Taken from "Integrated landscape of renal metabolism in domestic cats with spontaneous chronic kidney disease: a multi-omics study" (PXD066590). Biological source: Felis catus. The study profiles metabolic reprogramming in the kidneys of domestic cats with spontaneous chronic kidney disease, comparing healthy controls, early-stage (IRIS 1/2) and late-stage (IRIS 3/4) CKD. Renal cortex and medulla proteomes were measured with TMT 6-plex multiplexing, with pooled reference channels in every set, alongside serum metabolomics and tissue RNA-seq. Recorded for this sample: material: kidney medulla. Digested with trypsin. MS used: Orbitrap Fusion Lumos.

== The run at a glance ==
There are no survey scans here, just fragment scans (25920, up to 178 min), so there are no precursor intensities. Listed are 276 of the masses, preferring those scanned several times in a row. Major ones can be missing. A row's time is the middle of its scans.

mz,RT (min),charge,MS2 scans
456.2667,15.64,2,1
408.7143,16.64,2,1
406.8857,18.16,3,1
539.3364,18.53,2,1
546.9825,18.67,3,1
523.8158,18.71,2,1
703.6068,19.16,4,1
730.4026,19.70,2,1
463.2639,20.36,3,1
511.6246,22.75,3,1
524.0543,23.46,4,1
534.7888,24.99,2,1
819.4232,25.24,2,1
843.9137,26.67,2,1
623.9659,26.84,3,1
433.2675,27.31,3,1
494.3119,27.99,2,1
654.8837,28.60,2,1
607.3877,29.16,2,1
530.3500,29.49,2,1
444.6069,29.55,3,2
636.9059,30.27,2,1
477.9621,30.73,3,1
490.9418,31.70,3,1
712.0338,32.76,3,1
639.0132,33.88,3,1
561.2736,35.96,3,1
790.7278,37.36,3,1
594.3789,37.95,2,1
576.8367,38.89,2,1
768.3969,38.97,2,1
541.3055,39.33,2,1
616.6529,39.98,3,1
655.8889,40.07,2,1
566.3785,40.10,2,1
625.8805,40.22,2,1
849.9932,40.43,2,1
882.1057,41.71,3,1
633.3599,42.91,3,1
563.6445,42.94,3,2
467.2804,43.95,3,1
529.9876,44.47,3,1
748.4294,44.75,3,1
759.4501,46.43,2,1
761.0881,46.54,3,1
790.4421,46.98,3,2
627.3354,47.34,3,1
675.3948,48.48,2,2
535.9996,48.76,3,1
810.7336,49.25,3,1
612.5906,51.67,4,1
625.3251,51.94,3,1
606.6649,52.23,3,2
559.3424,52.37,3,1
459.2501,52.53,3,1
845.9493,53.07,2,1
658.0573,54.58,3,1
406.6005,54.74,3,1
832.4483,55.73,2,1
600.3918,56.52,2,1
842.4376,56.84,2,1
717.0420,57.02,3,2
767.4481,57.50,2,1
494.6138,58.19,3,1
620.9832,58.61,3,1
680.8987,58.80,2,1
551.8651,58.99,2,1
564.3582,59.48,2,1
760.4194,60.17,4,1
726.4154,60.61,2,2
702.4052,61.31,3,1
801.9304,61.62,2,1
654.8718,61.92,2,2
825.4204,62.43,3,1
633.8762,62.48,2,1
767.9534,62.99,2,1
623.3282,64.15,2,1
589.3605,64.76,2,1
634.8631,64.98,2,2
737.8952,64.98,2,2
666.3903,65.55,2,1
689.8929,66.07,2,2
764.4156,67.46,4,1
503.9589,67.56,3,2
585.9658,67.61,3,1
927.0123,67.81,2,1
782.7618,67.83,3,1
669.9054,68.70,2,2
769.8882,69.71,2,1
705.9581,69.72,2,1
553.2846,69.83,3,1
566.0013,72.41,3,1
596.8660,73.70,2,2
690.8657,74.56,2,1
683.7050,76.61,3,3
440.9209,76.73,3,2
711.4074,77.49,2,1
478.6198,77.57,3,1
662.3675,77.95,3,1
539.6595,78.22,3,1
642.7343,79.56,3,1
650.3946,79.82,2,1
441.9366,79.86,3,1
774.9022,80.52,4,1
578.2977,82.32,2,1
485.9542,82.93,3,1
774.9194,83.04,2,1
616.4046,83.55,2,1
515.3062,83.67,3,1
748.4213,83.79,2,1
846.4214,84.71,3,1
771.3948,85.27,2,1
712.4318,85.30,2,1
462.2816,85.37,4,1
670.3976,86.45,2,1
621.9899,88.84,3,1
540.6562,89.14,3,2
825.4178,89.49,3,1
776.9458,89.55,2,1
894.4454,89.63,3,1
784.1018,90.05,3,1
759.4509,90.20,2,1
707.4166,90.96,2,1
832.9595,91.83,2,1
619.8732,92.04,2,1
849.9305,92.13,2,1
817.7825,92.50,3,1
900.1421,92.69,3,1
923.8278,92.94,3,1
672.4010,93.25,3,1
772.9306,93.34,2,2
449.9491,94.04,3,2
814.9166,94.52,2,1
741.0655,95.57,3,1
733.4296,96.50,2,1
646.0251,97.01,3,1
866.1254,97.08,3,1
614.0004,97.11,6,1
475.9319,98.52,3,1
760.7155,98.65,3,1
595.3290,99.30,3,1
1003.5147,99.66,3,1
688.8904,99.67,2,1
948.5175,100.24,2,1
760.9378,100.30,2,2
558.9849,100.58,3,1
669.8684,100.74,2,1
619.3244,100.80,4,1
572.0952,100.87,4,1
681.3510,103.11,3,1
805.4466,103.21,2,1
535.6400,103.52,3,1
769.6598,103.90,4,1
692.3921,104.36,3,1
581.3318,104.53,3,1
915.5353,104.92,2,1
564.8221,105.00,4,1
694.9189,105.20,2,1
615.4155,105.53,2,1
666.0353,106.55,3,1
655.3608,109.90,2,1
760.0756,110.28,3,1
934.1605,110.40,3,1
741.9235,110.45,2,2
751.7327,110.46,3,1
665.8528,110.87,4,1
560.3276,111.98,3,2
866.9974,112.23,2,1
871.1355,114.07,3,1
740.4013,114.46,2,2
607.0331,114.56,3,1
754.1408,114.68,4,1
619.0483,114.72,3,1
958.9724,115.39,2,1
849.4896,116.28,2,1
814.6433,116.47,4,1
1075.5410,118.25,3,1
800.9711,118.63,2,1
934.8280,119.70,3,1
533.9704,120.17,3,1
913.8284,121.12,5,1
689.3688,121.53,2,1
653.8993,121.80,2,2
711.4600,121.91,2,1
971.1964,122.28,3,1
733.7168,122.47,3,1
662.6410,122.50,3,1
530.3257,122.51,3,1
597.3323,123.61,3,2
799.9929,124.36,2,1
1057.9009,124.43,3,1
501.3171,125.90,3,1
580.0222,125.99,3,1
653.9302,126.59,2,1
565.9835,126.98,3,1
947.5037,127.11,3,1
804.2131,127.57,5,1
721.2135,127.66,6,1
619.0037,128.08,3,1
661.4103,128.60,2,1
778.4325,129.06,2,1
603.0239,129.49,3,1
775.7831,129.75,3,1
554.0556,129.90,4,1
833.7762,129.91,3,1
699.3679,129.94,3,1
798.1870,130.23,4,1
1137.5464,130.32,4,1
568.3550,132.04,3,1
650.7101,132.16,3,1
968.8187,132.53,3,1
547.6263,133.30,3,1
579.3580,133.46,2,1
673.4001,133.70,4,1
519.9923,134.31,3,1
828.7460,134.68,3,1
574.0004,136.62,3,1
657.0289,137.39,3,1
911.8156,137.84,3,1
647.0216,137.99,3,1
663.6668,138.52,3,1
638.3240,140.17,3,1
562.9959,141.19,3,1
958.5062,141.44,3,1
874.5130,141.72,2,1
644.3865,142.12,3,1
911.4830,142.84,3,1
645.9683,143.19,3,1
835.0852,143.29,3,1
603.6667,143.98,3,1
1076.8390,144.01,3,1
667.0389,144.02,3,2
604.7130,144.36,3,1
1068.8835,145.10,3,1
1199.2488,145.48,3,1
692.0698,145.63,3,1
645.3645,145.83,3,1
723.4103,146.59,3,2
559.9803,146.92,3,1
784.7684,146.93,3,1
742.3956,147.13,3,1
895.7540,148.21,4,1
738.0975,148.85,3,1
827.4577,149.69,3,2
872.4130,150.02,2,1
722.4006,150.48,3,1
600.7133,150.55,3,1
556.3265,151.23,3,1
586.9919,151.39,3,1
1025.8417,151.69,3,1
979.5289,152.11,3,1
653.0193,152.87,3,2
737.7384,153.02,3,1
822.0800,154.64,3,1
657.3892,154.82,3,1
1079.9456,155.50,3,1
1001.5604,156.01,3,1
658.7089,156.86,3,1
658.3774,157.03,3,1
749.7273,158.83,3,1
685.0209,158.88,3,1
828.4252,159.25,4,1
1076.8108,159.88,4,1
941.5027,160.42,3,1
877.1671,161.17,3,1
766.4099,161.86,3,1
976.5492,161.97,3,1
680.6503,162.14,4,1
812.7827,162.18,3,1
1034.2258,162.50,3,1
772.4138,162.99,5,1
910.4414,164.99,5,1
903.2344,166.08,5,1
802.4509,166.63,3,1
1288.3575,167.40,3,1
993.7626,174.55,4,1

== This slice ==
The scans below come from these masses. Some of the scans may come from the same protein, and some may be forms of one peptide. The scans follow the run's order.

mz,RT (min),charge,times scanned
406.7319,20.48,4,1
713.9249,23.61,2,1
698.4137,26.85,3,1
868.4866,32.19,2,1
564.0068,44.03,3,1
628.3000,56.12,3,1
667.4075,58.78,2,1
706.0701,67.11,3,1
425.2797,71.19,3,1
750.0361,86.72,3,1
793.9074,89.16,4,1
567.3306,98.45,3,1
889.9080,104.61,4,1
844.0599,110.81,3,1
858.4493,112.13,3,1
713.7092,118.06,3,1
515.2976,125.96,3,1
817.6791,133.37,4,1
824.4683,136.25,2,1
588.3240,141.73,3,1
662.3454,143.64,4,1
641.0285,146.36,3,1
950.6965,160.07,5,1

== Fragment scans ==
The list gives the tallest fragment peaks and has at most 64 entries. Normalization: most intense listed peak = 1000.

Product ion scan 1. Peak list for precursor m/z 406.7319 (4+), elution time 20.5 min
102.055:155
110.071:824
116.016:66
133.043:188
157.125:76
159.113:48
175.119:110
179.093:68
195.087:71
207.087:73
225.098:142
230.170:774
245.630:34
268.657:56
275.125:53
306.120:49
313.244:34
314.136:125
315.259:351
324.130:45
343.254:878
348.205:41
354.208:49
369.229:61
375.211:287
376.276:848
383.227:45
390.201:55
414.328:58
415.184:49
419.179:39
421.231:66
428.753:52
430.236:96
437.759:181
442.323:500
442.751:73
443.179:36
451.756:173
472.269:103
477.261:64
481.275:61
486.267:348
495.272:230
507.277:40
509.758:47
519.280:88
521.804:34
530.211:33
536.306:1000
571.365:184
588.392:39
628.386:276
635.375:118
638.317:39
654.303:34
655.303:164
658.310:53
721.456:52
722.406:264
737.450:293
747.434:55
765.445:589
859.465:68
Identified fragments:
376.276: y1 +K[+229.1629]
536.306: y2 +C[+57.0215]
268.657: y2++
635.375: y3 +V
722.406: y4 +S
859.465: y5 +H
430.236: y5++
343.254: b1 +[+229.1629]-I
442.323: b2 +V
571.365: b3 +E
628.386: b4 +G
765.445: b5 +H
383.227: b5++
451.756: b6++ +H
495.272: b7++ +S
519.280: y2-NH3
421.231: y5-H2O++
747.434: b5-H2O
442.751: b6-H2O++
486.267: b7-H2O++
315.259: a1
414.328: a2
737.450: a5
195.087: internal GH
207.087: internal HS-H2O
225.098: internal HS
275.125: internal HH
306.120: internal EGH-H2O
324.130: internal EGH
419.179: internal GHHS
102.055: imm(E)
110.071: imm(H)
133.043: imm(C(cam))
230.170: whole tag
ID: [+229.1629]-IVEGHHSVC[+57.0215]K[+229.1629]
Chance of being right: 99%

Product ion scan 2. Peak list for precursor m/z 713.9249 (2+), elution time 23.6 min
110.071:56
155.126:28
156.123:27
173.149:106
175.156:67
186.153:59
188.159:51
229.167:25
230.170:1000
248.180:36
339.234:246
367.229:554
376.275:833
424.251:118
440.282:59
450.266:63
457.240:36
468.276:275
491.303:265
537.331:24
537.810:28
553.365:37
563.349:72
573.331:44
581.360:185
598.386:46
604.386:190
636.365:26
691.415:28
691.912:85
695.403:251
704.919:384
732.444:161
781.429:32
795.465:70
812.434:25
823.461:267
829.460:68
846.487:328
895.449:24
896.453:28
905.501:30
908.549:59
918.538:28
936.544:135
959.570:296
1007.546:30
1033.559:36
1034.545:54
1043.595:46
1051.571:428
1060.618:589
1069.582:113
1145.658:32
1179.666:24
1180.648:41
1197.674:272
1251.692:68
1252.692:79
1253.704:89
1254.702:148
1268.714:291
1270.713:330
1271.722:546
Identified fragments:
376.275: y1 +K[+229.1629]
491.303: y2 +D
604.386: y3 +I
732.444: y4 +Q
846.487: y5 +N
959.570: y6 +L
1060.618: y7 +T
367.229: b1 +[+229.1629]-H
468.276: b2 +T
581.360: b3 +L
695.403: b4 +N
823.461: b5 +Q
936.544: b6 +I
1051.571: b7 +D
829.460: y5-NH3
1043.595: y7-NH3
450.266: b2-H2O
563.349: b3-H2O
918.538: b6-H2O
1033.559: b7-H2O
1034.545: b7-NH3
339.234: a1
440.282: a2
553.365: a3
795.465: a5
908.549: a6
704.919: precursor-H2O++
457.240: internal TLNQ
110.071: imm(H)
230.170: whole tag
ID: [+229.1629]-HTLNQIDK[+229.1629]
Chance of being right: 99%

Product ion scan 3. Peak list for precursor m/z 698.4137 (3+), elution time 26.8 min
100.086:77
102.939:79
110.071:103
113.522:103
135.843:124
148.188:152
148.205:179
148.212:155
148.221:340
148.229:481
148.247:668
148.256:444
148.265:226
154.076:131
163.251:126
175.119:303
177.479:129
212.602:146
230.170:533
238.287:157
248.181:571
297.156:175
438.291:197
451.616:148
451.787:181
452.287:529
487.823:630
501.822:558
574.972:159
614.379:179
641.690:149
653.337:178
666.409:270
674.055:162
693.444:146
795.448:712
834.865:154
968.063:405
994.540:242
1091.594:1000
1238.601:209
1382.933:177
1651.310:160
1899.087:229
Identified fragments:
175.119: y1 +R
795.448: y9
994.540: y12 +GAA
1091.594: y13 +P
452.287: b4++
501.822: b5++ +V
614.379: b8++ +PGA
297.156: internal PGAA
230.170: whole tag
ID: [+229.1629]-K[+229.1629]NTTVPGAAPAAGVAPGR
Chance of being right: 90%

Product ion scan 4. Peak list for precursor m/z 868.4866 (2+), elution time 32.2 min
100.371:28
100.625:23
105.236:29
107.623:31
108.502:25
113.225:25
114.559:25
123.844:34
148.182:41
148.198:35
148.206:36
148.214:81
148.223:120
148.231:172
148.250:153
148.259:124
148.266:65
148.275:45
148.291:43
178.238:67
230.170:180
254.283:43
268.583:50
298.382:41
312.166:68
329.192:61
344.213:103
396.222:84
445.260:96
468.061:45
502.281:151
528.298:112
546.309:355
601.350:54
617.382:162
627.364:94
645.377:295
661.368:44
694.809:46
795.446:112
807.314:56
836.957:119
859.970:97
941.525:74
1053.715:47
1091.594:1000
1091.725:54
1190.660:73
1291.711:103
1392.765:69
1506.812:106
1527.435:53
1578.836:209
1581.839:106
Identified fragments:
329.192: y3 +PGR
795.446: y9
1091.594: y13
1190.660: y14 +V
1291.711: y15 +T
1392.765: y16 +T
344.213: b1 +[+229.1629]-N
445.260: b2 +T
546.309: b3 +T
645.377: b4 +V
941.525: b8
312.166: y3-NH3
528.298: b3-H2O
617.382: a4
859.970: precursor-NH3++
396.222: internal PAAGV
230.170: whole tag
ID: [+229.1629]-NTTVPGAAPAAGVAPGR
Chance of being right: 90%

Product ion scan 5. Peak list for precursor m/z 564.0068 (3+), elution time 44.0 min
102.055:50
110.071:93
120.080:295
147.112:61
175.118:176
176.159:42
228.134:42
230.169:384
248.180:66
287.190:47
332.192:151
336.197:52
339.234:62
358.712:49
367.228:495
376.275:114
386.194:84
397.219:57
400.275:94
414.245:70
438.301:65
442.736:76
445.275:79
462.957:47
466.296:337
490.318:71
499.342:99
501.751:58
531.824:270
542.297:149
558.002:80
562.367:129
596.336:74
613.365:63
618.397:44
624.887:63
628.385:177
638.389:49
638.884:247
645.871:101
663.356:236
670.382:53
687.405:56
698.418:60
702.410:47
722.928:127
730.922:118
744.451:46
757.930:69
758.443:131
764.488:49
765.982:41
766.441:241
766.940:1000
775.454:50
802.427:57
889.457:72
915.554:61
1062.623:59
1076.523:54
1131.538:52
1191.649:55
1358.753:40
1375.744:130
Identified fragments:
175.118: y1 +R
414.245: y4 +PAA
915.554: y7 +SGK[+229.1629]
1062.623: y8 +F
596.336: y9++ +E
645.871: y10++ +V
702.410: y11++ +I
287.190: b1 +[+229.1629]-G
400.275: b2 +I
499.342: b3 +V
628.385: b4 +E
775.454: b5 +F
638.884: b8++ +SGK[+229.1629]
687.405: b9++ +P
722.928: b10++ +A
758.443: b11++ +A
397.219: y4-NH3
558.002: precursor-H2O+++
102.055: imm(E)
120.080: imm(F)
230.169: whole tag
ID: [+229.1629]-GIVEFSGK[+229.1629]PAAR
Chance of being right: 99%

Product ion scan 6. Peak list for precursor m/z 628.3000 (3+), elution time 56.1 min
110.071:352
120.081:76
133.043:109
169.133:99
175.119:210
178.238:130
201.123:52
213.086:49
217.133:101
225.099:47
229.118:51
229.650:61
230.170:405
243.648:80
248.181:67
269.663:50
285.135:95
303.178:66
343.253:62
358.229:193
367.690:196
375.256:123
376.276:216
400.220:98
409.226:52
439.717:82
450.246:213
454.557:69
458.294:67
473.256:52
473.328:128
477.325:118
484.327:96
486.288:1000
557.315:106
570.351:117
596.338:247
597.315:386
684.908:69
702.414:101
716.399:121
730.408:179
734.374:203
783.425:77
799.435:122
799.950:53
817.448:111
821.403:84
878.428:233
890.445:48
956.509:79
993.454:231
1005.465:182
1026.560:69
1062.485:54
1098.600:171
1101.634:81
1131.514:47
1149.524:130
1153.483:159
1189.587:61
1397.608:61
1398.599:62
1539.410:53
Identified fragments:
175.119: y1 +R
303.178: y2 +Q
450.246: y3 +F
597.315: y4 +F
734.374: y5 +H
367.690: y5++
821.403: y6 +S
878.428: y7 +G
439.717: y7++
993.454: y8 +D
1153.483: y9 +C[+57.0215]
1397.608: y11 +PF
358.229: b1 +[+229.1629]-Q
486.288: b2 +Q
730.408: b4 +PF
890.445: b5 +C[+57.0215]
1005.465: b6 +D
1062.485: b7 +G
1149.524: b8 +S
1131.514: b8-H2O
458.294: a2
702.414: a4
225.099: internal SH
285.135: internal HF
110.071: imm(H)
120.081: imm(F)
133.043: imm(C(cam))
230.170: whole tag
1398.599: y11 M+1
ID: [+229.1629]-QQPFC[+57.0215]DGSHFFQR
Chance of being right: 99%

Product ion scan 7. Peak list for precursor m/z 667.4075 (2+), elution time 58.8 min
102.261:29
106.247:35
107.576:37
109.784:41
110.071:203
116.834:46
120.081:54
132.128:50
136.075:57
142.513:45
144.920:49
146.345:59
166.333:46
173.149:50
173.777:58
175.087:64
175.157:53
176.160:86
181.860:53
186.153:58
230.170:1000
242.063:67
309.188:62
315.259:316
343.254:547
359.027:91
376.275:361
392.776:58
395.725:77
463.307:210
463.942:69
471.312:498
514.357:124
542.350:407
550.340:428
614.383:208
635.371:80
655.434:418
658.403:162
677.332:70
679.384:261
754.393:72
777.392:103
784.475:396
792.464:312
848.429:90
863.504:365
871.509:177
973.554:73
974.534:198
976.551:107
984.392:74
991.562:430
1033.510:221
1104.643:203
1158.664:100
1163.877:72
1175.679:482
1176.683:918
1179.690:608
Identified fragments:
376.275: y1 +K[+229.1629]
463.307: y2 +S
550.340: y3 +S
679.384: y4 +E
792.464: y5 +L
863.504: y6 +A
991.562: y7 +Q
343.254: b1 +[+229.1629]-L
471.312: b2 +Q
542.350: b3 +A
655.434: b4 +L
784.475: b5 +E
871.509: b6 +S
973.554: y7-H2O
974.534: y7-NH3
315.259: a1
514.357: a3
658.403: precursor-H2O++
230.170: whole tag
ID: [+229.1629]-LQALESSK[+229.1629]
Chance of being right: 99%

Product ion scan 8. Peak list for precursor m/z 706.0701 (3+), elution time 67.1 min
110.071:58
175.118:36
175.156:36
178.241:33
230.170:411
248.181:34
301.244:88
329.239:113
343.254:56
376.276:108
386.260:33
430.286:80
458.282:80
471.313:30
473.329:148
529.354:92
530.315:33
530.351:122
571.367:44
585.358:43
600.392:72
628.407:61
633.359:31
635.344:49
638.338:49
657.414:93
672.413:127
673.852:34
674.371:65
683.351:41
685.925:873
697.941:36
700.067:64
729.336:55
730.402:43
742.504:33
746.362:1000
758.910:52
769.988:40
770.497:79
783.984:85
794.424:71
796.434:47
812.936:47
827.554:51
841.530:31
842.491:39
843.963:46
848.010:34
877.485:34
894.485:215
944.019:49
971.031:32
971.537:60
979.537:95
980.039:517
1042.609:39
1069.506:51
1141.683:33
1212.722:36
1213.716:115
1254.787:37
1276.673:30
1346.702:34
Identified fragments:
175.118: y1 +R
746.362: y6
638.338: y9++ +GK[+229.1629]D
1346.702: y10 +A
673.852: y10++
730.402: y11++ +L
758.910: y12++ +G
794.424: y13++ +A
843.963: y14++ +V
894.485: y15++ +T
329.239: b1 +[+229.1629]-V
430.286: b2 +T
529.354: b3 +V
600.392: b4 +A
657.414: b5 +G
770.497: b6 +L
841.530: b7 +A
628.407: b9++ +GK[+229.1629]
685.925: b10++ +D
783.984: b12++ +PV
848.010: b13++ +Q
971.537: b15++ +C[+57.0215]S
729.336: y6-NH3
301.244: a1
742.504: a6
700.067: precursor-H2O+++
530.315: internal GK[+229.1629]D
230.170: whole tag
ID: [+229.1629]-VTVAGLAGK[+229.1629]DPVQC[+57.0215]SR
Chance of being right: 99%

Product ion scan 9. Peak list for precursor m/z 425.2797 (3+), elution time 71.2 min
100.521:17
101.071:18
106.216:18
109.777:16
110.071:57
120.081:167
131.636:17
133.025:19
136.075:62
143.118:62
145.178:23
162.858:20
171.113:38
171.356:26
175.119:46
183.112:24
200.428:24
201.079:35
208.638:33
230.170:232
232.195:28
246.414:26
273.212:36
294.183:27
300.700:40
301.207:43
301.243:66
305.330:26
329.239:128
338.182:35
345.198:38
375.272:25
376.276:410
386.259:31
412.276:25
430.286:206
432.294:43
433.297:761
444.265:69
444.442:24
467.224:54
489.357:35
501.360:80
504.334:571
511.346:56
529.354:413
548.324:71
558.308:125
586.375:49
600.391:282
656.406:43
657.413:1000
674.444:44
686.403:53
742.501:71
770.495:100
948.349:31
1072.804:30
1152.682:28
Compared with scan 8, the neutral mass is about 842.37 Da lighter. The peaks in common include that scan's b1, b2, b3, b4, b5 and b6. Shifted by that mass: scan 8's y10 to 504.334 (y3 here).
Identified fragments:
376.276: y1 +K[+229.1629]
433.297: y2 +G
504.334: y3 +A
674.444: y5 +GL
329.239: b1 +[+229.1629]-V
430.286: b2 +T
529.354: b3 +V
600.391: b4 +A
657.413: b5 +G
770.495: b6 +L
208.638: y2-NH3++
300.700: y4-NH3++
412.276: b2-H2O
511.346: b3-H2O
301.243: a1
501.360: a3
742.501: a6
143.118: internal VA-CO
171.113: internal VA
230.170: whole tag
ID: [+229.1629]-VTVAGLAGK[+229.1629]
Chance of being right: 99%

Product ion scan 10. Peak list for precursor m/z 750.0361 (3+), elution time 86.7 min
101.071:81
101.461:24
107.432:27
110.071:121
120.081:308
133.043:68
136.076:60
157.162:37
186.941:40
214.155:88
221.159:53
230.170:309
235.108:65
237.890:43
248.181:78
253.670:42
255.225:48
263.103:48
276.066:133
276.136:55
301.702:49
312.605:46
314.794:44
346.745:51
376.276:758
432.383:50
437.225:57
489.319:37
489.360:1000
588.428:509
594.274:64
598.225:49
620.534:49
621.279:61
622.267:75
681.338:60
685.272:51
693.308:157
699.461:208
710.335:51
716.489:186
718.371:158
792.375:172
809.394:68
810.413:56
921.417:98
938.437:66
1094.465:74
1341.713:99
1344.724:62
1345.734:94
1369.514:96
Identified fragments:
376.276: y1 +K[+229.1629]
489.360: y2 +L
588.428: y3 +V
716.489: y4 +Q
710.335: b6
809.394: b7 +V
938.437: b8 +E
699.461: y4-NH3
621.279: b5-H2O
622.267: b5-NH3
693.308: b6-NH3
792.375: b7-NH3
921.417: b8-NH3
101.071: a1
214.155: a2
235.108: internal DF-CO
263.103: internal DF
276.066: internal DC[+57.0215]
276.136: internal FQ
110.071: imm(H)
120.081: imm(F)
133.043: imm(C(cam))
230.170: whole tag
ID: QLMEHAVEGDC[+57.0215]DFQVLK[+229.1629]
Chance of being right: 90%

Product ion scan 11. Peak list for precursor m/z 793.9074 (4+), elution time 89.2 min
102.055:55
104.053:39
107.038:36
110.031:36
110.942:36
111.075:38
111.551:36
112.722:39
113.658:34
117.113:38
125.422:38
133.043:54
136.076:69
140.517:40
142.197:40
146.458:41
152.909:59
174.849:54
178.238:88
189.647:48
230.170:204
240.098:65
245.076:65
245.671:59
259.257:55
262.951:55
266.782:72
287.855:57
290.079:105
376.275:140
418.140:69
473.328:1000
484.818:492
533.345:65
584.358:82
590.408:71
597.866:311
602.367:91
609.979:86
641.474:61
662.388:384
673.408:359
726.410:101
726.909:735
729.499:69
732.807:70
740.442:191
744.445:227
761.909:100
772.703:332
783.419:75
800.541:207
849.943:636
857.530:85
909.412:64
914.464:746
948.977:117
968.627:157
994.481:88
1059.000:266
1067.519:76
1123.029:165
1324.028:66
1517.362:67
Identified fragments:
376.275: y1 +K[+229.1629]
473.328: y2 +P
602.367: y3 +E
673.408: y4 +A
744.445: y5 +A
857.530: y6 +L
729.499: b3 +[+229.1629]-K[+229.1629]AA
800.541: b4 +A
968.627: b6 +PA
484.818: b6++
533.345: b7++ +P
597.866: b8++ +E
662.388: b9++ +E
726.909: b10++ +E
849.943: b12++ +MD
914.464: b13++ +E
994.481: b14++ +C[+57.0215]
1059.000: b15++ +E
1123.029: b16++ +Q
584.358: y3-H2O
783.419: b11-H2O++
245.076: internal DE
290.079: internal EC[+57.0215]
418.140: internal C[+57.0215]EQ
102.055: imm(E)
104.053: imm(M)
133.043: imm(C(cam))
230.170: whole tag
ID: [+229.1629]-K[+229.1629]AAAPAPEEEMDEC[+57.0215]EQALAAEPK[+229.1629]
Chance of being right: 99%

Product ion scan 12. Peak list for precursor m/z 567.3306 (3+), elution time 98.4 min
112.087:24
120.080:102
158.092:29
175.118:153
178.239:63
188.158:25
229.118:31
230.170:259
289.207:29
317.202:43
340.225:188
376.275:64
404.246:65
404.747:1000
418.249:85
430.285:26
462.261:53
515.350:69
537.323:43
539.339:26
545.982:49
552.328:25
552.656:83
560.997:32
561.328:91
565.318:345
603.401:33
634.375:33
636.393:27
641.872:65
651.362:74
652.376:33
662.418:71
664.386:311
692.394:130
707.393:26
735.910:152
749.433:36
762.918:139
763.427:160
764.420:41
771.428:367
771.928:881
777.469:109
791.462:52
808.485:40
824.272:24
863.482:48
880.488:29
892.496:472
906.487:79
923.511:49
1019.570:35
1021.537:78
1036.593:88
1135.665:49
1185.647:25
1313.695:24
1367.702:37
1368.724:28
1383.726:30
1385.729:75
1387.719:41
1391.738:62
Identified fragments:
175.118: y1 +R
340.225: y3++ +FK[+229.1629]
808.485: y4 +E
404.747: y4++
923.511: y5 +D
462.261: y5++
1036.593: y6 +L
1135.665: y7 +V
641.872: y8++ +F
692.394: y9++ +T
317.202: b1 +[+229.1629]-S
418.249: b2 +T
565.318: b3 +F
664.386: b4 +V
777.469: b5 +L
892.496: b6 +D
1021.537: b7 +E
158.092: y1-NH3
515.350: y2-NH3
662.418: y3-NH3
791.462: y4-NH3
906.487: y5-NH3
1019.570: y6-NH3
289.207: a1
537.323: a3
636.393: a4
561.328: precursor-H2O+++
229.118: internal LD
634.375: internal EFK[+229.1629]
112.087: imm(R-NH3)
120.080: imm(F)
230.170: whole tag
ID: [+229.1629]-STFVLDEFK[+229.1629]R
Chance of being right: 99%

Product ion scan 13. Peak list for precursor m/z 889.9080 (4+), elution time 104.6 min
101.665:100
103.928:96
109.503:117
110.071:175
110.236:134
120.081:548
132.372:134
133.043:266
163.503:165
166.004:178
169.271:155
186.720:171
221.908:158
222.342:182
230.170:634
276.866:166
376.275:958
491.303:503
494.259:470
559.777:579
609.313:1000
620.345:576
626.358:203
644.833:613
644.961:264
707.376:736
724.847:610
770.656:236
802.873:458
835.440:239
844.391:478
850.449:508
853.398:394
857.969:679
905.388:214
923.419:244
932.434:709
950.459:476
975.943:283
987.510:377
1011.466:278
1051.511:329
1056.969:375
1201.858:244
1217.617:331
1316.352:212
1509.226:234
Identified fragments:
376.275: y1 +K[+229.1629]
491.303: y2 +D
620.345: y3 +E
707.376: y4 +S
835.440: y5 +Q
950.459: y6 +D
1051.511: y7 +T
850.449: b6
987.510: b7 +H
494.259: b7++
559.777: b8++ +M
1217.617: b9 +V
609.313: b9++
644.833: b10++ +A
724.847: b11++ +C[+57.0215]
1056.969: b18++
802.873: b13-H2O++
853.398: b14-H2O++
110.071: imm(H)
120.081: imm(F)
133.043: imm(C(cam))
230.170: whole tag
ID: [+229.1629]-LSESGFHMVAC[+57.0215]SSTGTC[+57.0215]AFASSTDQSEDK[+229.1629] as its M+1 isotope
Chance of being right: 99%

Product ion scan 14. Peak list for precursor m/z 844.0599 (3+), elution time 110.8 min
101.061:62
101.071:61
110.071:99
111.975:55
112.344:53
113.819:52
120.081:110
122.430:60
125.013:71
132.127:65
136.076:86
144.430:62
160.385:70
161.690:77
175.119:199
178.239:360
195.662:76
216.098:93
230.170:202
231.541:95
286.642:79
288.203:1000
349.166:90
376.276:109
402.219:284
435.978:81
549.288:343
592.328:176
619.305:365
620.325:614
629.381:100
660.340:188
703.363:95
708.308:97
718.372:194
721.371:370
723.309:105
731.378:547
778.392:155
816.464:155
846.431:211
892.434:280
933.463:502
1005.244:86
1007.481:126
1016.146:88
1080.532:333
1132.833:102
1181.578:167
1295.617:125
Identified fragments:
175.119: y1 +R
288.203: y2 +L
619.305: y5 +SED
718.372: y6 +V
846.431: y7 +Q
933.463: y8 +S
1080.532: y9 +F
1181.578: y10 +T
1295.617: y11 +N
402.219: b2 +[+229.1629]-GD
549.288: b3 +F
620.325: b4 +A
721.371: b5 +T
778.392: b6 +G
892.434: b7 +N
703.363: b5-H2O
592.328: a4
216.098: internal NT
101.071: imm(Q)
120.081: imm(F)
230.170: whole tag
ID: [+229.1629]-GDFATGNNNDNTFSQVSEDLR
Chance of being right: 99%

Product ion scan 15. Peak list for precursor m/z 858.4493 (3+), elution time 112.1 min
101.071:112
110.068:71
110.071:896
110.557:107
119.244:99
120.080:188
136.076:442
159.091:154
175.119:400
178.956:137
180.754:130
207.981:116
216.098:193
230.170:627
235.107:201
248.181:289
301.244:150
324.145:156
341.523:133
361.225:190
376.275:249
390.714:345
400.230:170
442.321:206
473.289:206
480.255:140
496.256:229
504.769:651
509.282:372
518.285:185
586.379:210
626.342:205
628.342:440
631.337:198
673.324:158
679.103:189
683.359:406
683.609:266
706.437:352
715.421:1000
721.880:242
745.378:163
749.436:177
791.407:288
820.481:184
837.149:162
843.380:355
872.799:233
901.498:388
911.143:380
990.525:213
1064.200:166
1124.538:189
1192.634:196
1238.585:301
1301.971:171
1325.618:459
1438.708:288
Identified fragments: -
ID: no reliable match

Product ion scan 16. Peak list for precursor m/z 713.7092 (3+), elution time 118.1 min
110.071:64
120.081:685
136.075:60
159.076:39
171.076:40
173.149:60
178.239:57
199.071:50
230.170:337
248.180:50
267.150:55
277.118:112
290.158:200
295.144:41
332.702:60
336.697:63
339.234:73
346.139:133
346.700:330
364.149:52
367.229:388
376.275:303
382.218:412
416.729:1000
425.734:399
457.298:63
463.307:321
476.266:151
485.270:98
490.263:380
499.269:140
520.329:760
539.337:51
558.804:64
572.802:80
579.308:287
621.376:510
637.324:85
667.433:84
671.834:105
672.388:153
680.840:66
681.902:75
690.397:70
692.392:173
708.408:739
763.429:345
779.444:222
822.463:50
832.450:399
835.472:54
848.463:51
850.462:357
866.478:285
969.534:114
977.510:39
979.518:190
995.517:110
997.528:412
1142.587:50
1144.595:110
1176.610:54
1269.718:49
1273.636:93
Identified fragments:
376.275: y1 +K[+229.1629]
463.307: y2 +S
520.329: y3 +G
621.376: y4 +T
708.408: y5 +S
779.444: y6 +A
866.478: y7 +S
995.517: y8 +E
1142.587: y9 +F
367.229: b1 +[+229.1629]-H
579.308: b3 +PD
290.158: b3++
692.392: b4 +L
346.700: b4++
763.429: b5 +A
382.218: b5++
850.462: b6 +S
425.734: b6++
997.528: b7 +F
499.269: b7++
1144.595: b8 +F
572.802: b8++
1273.636: b9 +E
637.324: b9++
680.840: b10++ +S
690.397: y5-H2O
848.463: y7-H2O
977.510: y8-H2O
832.450: b6-H2O
416.729: b6-H2O++
979.518: b7-H2O
490.263: b7-H2O++
671.834: b10-H2O++
339.234: a1
822.463: a6
969.534: a7
159.076: internal AS
267.150: internal FF-CO
277.118: internal FE
295.144: internal FF
346.139: internal FES-H2O
364.149: internal FES
110.071: imm(H)
120.081: imm(F)
230.170: whole tag
ID: [+229.1629]-HPDLASFFESASTGSK[+229.1629]
Chance of being right: 99%

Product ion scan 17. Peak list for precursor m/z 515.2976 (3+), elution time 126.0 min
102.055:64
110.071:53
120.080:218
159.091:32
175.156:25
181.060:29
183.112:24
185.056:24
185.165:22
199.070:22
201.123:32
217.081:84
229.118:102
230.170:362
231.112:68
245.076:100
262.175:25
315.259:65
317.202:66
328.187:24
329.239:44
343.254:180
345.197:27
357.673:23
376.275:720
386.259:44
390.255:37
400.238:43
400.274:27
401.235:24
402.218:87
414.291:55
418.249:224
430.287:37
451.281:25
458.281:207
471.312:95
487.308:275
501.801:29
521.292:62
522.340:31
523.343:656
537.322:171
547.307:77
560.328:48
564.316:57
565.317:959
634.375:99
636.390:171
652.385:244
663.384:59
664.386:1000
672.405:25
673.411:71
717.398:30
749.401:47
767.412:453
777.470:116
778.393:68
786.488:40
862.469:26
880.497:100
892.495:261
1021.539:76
Against scan 12, this peptide measures about 156.10 Da lighter. The peaks in common include that scan's b1, b2, b3, b4, b5, b6 and b7. Shifted by that mass, divided by the ion's charge: scan 12's y3++ to 262.175 (y2++ here), y4 to 652.385 (y3 here), y5 to 767.412 (y4 here), y6 to 880.497 (y5 here).
Identified fragments:
376.275: y1 +K[+229.1629]
523.343: y2 +F
262.175: y2++
652.385: y3 +E
767.412: y4 +D
880.497: y5 +L
317.202: b1 +[+229.1629]-S
418.249: b2 +T
565.317: b3 +F
664.386: b4 +V
777.470: b5 +L
892.495: b6 +D
1021.539: b7 +E
634.375: y3-H2O
749.401: y4-H2O
400.238: b2-H2O
547.307: b3-H2O
390.255: a2
537.322: a3
636.390: a4
201.123: internal LD-CO
217.081: internal DE-CO
229.118: internal LD
245.076: internal DE
328.187: internal VLD
102.055: imm(E)
120.080: imm(F)
230.170: whole tag
ID: [+229.1629]-STFVLDEFK[+229.1629]
Chance of being right: 99%

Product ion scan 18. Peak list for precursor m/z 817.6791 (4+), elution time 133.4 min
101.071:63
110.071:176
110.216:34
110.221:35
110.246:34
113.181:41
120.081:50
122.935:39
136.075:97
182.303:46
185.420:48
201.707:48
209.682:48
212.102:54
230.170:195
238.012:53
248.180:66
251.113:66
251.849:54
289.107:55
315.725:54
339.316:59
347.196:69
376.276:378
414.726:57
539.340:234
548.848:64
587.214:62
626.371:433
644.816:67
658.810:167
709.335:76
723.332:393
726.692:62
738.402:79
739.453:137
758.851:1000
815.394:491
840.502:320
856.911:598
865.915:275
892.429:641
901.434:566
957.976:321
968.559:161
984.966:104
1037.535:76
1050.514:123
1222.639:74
Identified fragments:
376.276: y1 +K[+229.1629]
539.340: y2 +Y
626.371: y3 +S
739.453: y4 +L
840.502: y5 +T
968.559: y6 +Q
1050.514: b7
658.810: b9++ +HE
723.332: b10++ +E
758.851: b11++ +A
815.394: b12++ +I
865.915: b13++ +T
901.434: b14++ +A
957.976: b15++ +L
856.911: b13-H2O++
892.429: b14-H2O++
101.071: imm(Q)
110.071: imm(H)
136.075: imm(Y)
230.170: whole tag
ID: [+229.1629]-EYC[+57.0215]LGPTHEEAITALVASQQTLSYK[+229.1629]
Chance of being right: 99%

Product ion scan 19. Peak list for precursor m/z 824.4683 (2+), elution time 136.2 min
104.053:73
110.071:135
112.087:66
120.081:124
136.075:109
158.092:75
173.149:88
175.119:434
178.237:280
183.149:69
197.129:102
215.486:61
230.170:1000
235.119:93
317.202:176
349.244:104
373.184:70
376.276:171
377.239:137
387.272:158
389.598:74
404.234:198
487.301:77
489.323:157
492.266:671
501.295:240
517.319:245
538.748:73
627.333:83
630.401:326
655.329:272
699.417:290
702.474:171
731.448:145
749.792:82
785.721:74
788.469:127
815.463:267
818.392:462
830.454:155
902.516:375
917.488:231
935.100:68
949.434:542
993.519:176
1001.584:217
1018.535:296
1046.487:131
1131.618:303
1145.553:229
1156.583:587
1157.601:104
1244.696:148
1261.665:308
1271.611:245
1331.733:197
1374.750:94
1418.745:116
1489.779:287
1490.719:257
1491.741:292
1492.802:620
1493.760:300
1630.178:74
Identified fragments:
175.119: y1 +R
387.272: y3 +LV
917.488: y8
1018.535: y9 +T
1131.618: y10 +L
1244.696: y11 +L
1331.733: y12 +S
317.202: b1 +[+229.1629]-S
404.234: b2 +S
517.319: b3 +L
630.401: b4 +L
731.448: b5 +T
788.469: b6 +G
902.516: b7 +N
1001.584: b8 +V
1261.665: b10 +ME
1374.750: b11 +L
158.092: y1-NH3
489.323: a3
815.463: precursor-H2O++
104.053: imm(M)
112.087: imm(R-NH3)
230.170: whole tag
ID: [+229.1629]-SSLLTGNVMELVR
Chance of being right: 99%

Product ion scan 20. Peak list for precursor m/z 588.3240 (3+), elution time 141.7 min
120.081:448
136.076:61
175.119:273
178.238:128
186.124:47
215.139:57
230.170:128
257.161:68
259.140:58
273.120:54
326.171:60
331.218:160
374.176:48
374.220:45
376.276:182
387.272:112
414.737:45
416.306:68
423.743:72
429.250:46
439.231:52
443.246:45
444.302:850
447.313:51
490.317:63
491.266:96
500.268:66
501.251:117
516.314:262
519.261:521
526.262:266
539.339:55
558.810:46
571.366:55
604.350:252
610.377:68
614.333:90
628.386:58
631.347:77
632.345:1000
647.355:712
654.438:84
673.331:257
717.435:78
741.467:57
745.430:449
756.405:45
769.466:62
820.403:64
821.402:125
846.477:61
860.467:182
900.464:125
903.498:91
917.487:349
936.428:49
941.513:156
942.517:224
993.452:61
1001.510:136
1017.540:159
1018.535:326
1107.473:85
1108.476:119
Against scan 19, this peptide measures about 115.03 Da heavier. Recurring here: scan 19's y1, y3, y8 and y9. Shifted by that mass: scan 19's b2 to 519.261 (b3 here), b3 to 632.345 (b4 here), b4 to 745.430 (b5 here), b5 to 846.477 (b6 here), b6 to 903.498 (b7 here).
Identified fragments:
175.119: y1 +R
387.272: y3 +LV
516.314: y4 +E
647.355: y5 +M
860.467: y7 +NV
917.487: y8 +G
1018.535: y9 +T
519.261: b3 +[+229.1629]-DSS
632.345: b4 +L
745.430: b5 +L
846.477: b6 +T
903.498: b7 +G
1017.540: b8 +N
257.161: y2-NH3
900.464: y8-NH3
1001.510: y9-NH3
501.251: b3-H2O
614.333: b4-H2O
491.266: a3
604.350: a4
717.435: a5
215.139: internal LT
273.120: internal TGN
374.176: internal MEL
230.170: whole tag
ID: [+229.1629]-DSSLLTGNVMELVR
Chance of being right: 99%

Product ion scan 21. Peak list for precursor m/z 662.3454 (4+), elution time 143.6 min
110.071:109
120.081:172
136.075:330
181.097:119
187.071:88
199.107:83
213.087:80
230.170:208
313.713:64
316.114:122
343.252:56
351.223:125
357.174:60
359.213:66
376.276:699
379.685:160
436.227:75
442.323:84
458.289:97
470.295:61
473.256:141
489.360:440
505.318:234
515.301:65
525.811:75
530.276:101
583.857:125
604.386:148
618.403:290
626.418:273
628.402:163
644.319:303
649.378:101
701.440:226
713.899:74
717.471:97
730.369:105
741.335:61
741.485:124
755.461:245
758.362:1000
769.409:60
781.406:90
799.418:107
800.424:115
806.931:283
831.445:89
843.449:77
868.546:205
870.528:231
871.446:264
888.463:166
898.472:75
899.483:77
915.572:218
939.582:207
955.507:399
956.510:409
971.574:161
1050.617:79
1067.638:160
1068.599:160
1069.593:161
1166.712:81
Identified fragments:
376.276: y1 +K[+229.1629]
489.360: y2 +L
626.418: y3 +H
313.713: y3++
755.461: y4 +E
868.546: y5 +L
939.582: y6 +A
470.295: y6++
1067.638: y7 +Q
1166.712: y8 +V
583.857: y8++
649.378: y9++ +M
713.899: y10++ +E
806.931: y12++ +GE
888.463: y13++ +Y
359.213: b1 +[+229.1629]-E
473.256: b3 +GG
530.276: b4 +G
644.319: b5 +N
758.362: b6 +N
871.446: b7 +L
1050.617: y7-NH3
525.811: y7-NH3++
769.409: y11-H2O++
741.335: b6-NH3
730.369: a6
843.449: a7
187.071: internal GE
316.114: internal GEE
110.071: imm(H)
136.075: imm(Y)
230.170: whole tag
ID: [+229.1629]-EGGGNNLYGEEMVQALEHLK[+229.1629]
Chance of being right: 99%

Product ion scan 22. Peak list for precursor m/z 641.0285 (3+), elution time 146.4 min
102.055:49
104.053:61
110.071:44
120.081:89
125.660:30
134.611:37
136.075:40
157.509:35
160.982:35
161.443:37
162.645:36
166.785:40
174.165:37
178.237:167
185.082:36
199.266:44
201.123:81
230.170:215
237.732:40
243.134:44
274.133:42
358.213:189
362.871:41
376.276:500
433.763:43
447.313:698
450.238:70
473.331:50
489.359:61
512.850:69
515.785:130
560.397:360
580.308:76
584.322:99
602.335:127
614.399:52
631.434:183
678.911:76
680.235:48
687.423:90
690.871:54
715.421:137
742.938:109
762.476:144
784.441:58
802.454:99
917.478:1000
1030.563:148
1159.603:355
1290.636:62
Identified fragments:
376.276: y1 +K[+229.1629]
447.313: y2 +A
560.397: y3 +L
631.434: y4 +A
762.476: y5 +M
602.335: b4
715.421: b5 +L
802.454: b6 +S
917.478: b7 +D
1030.563: b8 +I
1159.603: b9 +E
1290.636: b10 +M
584.322: b4-H2O
784.441: b6-H2O
687.423: a5
201.123: internal SL
243.134: internal IE
102.055: imm(E)
104.053: imm(M)
230.170: whole tag
ID: [+229.1629]-GVESLSDIEMALAK[+229.1629]
Chance of being right: 99%

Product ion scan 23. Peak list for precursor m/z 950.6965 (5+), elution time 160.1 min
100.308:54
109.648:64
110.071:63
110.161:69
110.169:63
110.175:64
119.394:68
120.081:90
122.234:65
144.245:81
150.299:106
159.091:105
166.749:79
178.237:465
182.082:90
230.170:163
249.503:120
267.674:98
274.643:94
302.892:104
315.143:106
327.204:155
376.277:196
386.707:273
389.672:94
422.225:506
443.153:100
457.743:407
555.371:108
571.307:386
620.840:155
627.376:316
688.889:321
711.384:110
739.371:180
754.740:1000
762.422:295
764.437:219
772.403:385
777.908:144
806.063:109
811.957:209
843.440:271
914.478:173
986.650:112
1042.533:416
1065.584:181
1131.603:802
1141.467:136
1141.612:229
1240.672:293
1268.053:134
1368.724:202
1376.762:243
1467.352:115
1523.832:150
Identified fragments:
376.277: y1 +K[+229.1629]
627.376: y3 +HN
764.437: y4 +H
1065.584: y7 +GIM
1376.762: y10 +PTL
688.889: y10++
1523.832: y11 +F
762.422: y11++
811.957: y12++ +V
1131.603: y18++
754.740: y18+++
772.403: b6
843.440: b7 +A
914.478: b8 +A
1042.533: b9 +Q
1141.612: b10 +V
1240.672: b11 +V
1368.724: b12 +Q
315.143: internal QW
327.204: internal QVV
110.071: imm(H)
120.081: imm(F)
159.091: imm(W)
230.170: whole tag
ID: [+229.1629]-GSTPEAAAQVVQWVSFADSDIVPPASTWVFPTLGIMHHNK[+229.1629]
Chance of being right: 90%

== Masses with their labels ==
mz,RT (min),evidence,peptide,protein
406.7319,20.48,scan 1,[+229.1629]-IVEGHHSVC[+57.0215]K[+229.1629],FGA
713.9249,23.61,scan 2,[+229.1629]-HTLNQIDK[+229.1629],AHSG
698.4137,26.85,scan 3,[+229.1629]-K[+229.1629]NTTVPGAAPAAGVAPGR,MAP4
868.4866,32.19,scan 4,[+229.1629]-NTTVPGAAPAAGVAPGR,MAP4
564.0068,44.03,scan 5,[+229.1629]-GIVEFSGK[+229.1629]PAAR,NONO
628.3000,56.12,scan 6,[+229.1629]-QQPFC[+57.0215]DGSHFFQR,"MLLT6, PHD finger containing (A0ABI7YNF9)"
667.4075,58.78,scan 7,[+229.1629]-LQALESSK[+229.1629],ZMPSTE24
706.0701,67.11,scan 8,[+229.1629]-VTVAGLAGK[+229.1629]DPVQC[+57.0215]SR,PARK7
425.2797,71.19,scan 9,[+229.1629]-VTVAGLAGK[+229.1629],PARK7
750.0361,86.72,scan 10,QLMEHAVEGDC[+57.0215]DFQVLK[+229.1629],AHSG
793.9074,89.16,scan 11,[+229.1629]-K[+229.1629]AAAPAPEEEMDEC[+57.0215]EQALAAEPK[+229.1629],Elongation factor 1-gamma (A0ABI8ARM0)
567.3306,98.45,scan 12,[+229.1629]-STFVLDEFK[+229.1629]R,Elongation factor 1-gamma (A0ABI8ARM0)
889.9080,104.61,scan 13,[+229.1629]-LSESGFHMVAC[+57.0215]SSTGTC[+57.0215]AFASSTDQSEDK[+229.1629] as its M+1 isotope,KCTD12
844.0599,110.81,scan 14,[+229.1629]-GDFATGNNNDNTFSQVSEDLR,FGA
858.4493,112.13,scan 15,unassigned,-
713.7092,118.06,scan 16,[+229.1629]-HPDLASFFESASTGSK[+229.1629],FGA
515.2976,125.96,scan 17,[+229.1629]-STFVLDEFK[+229.1629],Elongation factor 1-gamma (A0ABI8ARM0)
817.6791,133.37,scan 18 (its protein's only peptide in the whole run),[+229.1629]-EYC[+57.0215]LGPTHEEAITALVASQQTLSYK[+229.1629],PARS2 (rests on one peptide)
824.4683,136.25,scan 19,[+229.1629]-SSLLTGNVMELVR,FGA
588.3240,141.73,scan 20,[+229.1629]-DSSLLTGNVMELVR,FGA
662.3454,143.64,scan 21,[+229.1629]-EGGGNNLYGEEMVQALEHLK[+229.1629],GSS
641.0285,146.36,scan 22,[+229.1629]-GVESLSDIEMALAK[+229.1629],MAP4
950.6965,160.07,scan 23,[+229.1629]-GSTPEAAAQVVQWVSFADSDIVPPASTWVFPTLGIMHHNK[+229.1629],Elongation factor 1-gamma (A0ABI8ARM0)

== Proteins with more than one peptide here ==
- Scans 1, 14, 16, 19 and 20: 5 peptides of Fibrinogen alpha chain (FGA, A0ABI7Z0H7). These scans cover residues 39-48, 101-135 and 552-567 of its 901 residues.
- Scans 2 and 10: 2 peptides of Alpha-2-HS-glycoprotein (AHSG, A0ABI7YYG7). These scans cover residues 58-65 and 104-120 of its 361 residues.
- Scans 3, 4 and 22: 3 peptides of Microtubule-associated protein (MAP4, A0ABI8AQL9). These scans cover residues 386-399 and 854-871 of its 1134 residues.
- Scans 8 and 9: 2 peptides of DJ-1/PfpI domain-containing protein (PARK7, A0ABI7ZWL6). These scans cover residues 33-48 of its 169 residues.
- Scans 11, 12, 17 and 23: 4 peptides of Elongation factor 1-gamma (A0ABI8ARM0). These scans cover residues 113-152, 280-302 and 313-322 of its 464 residues.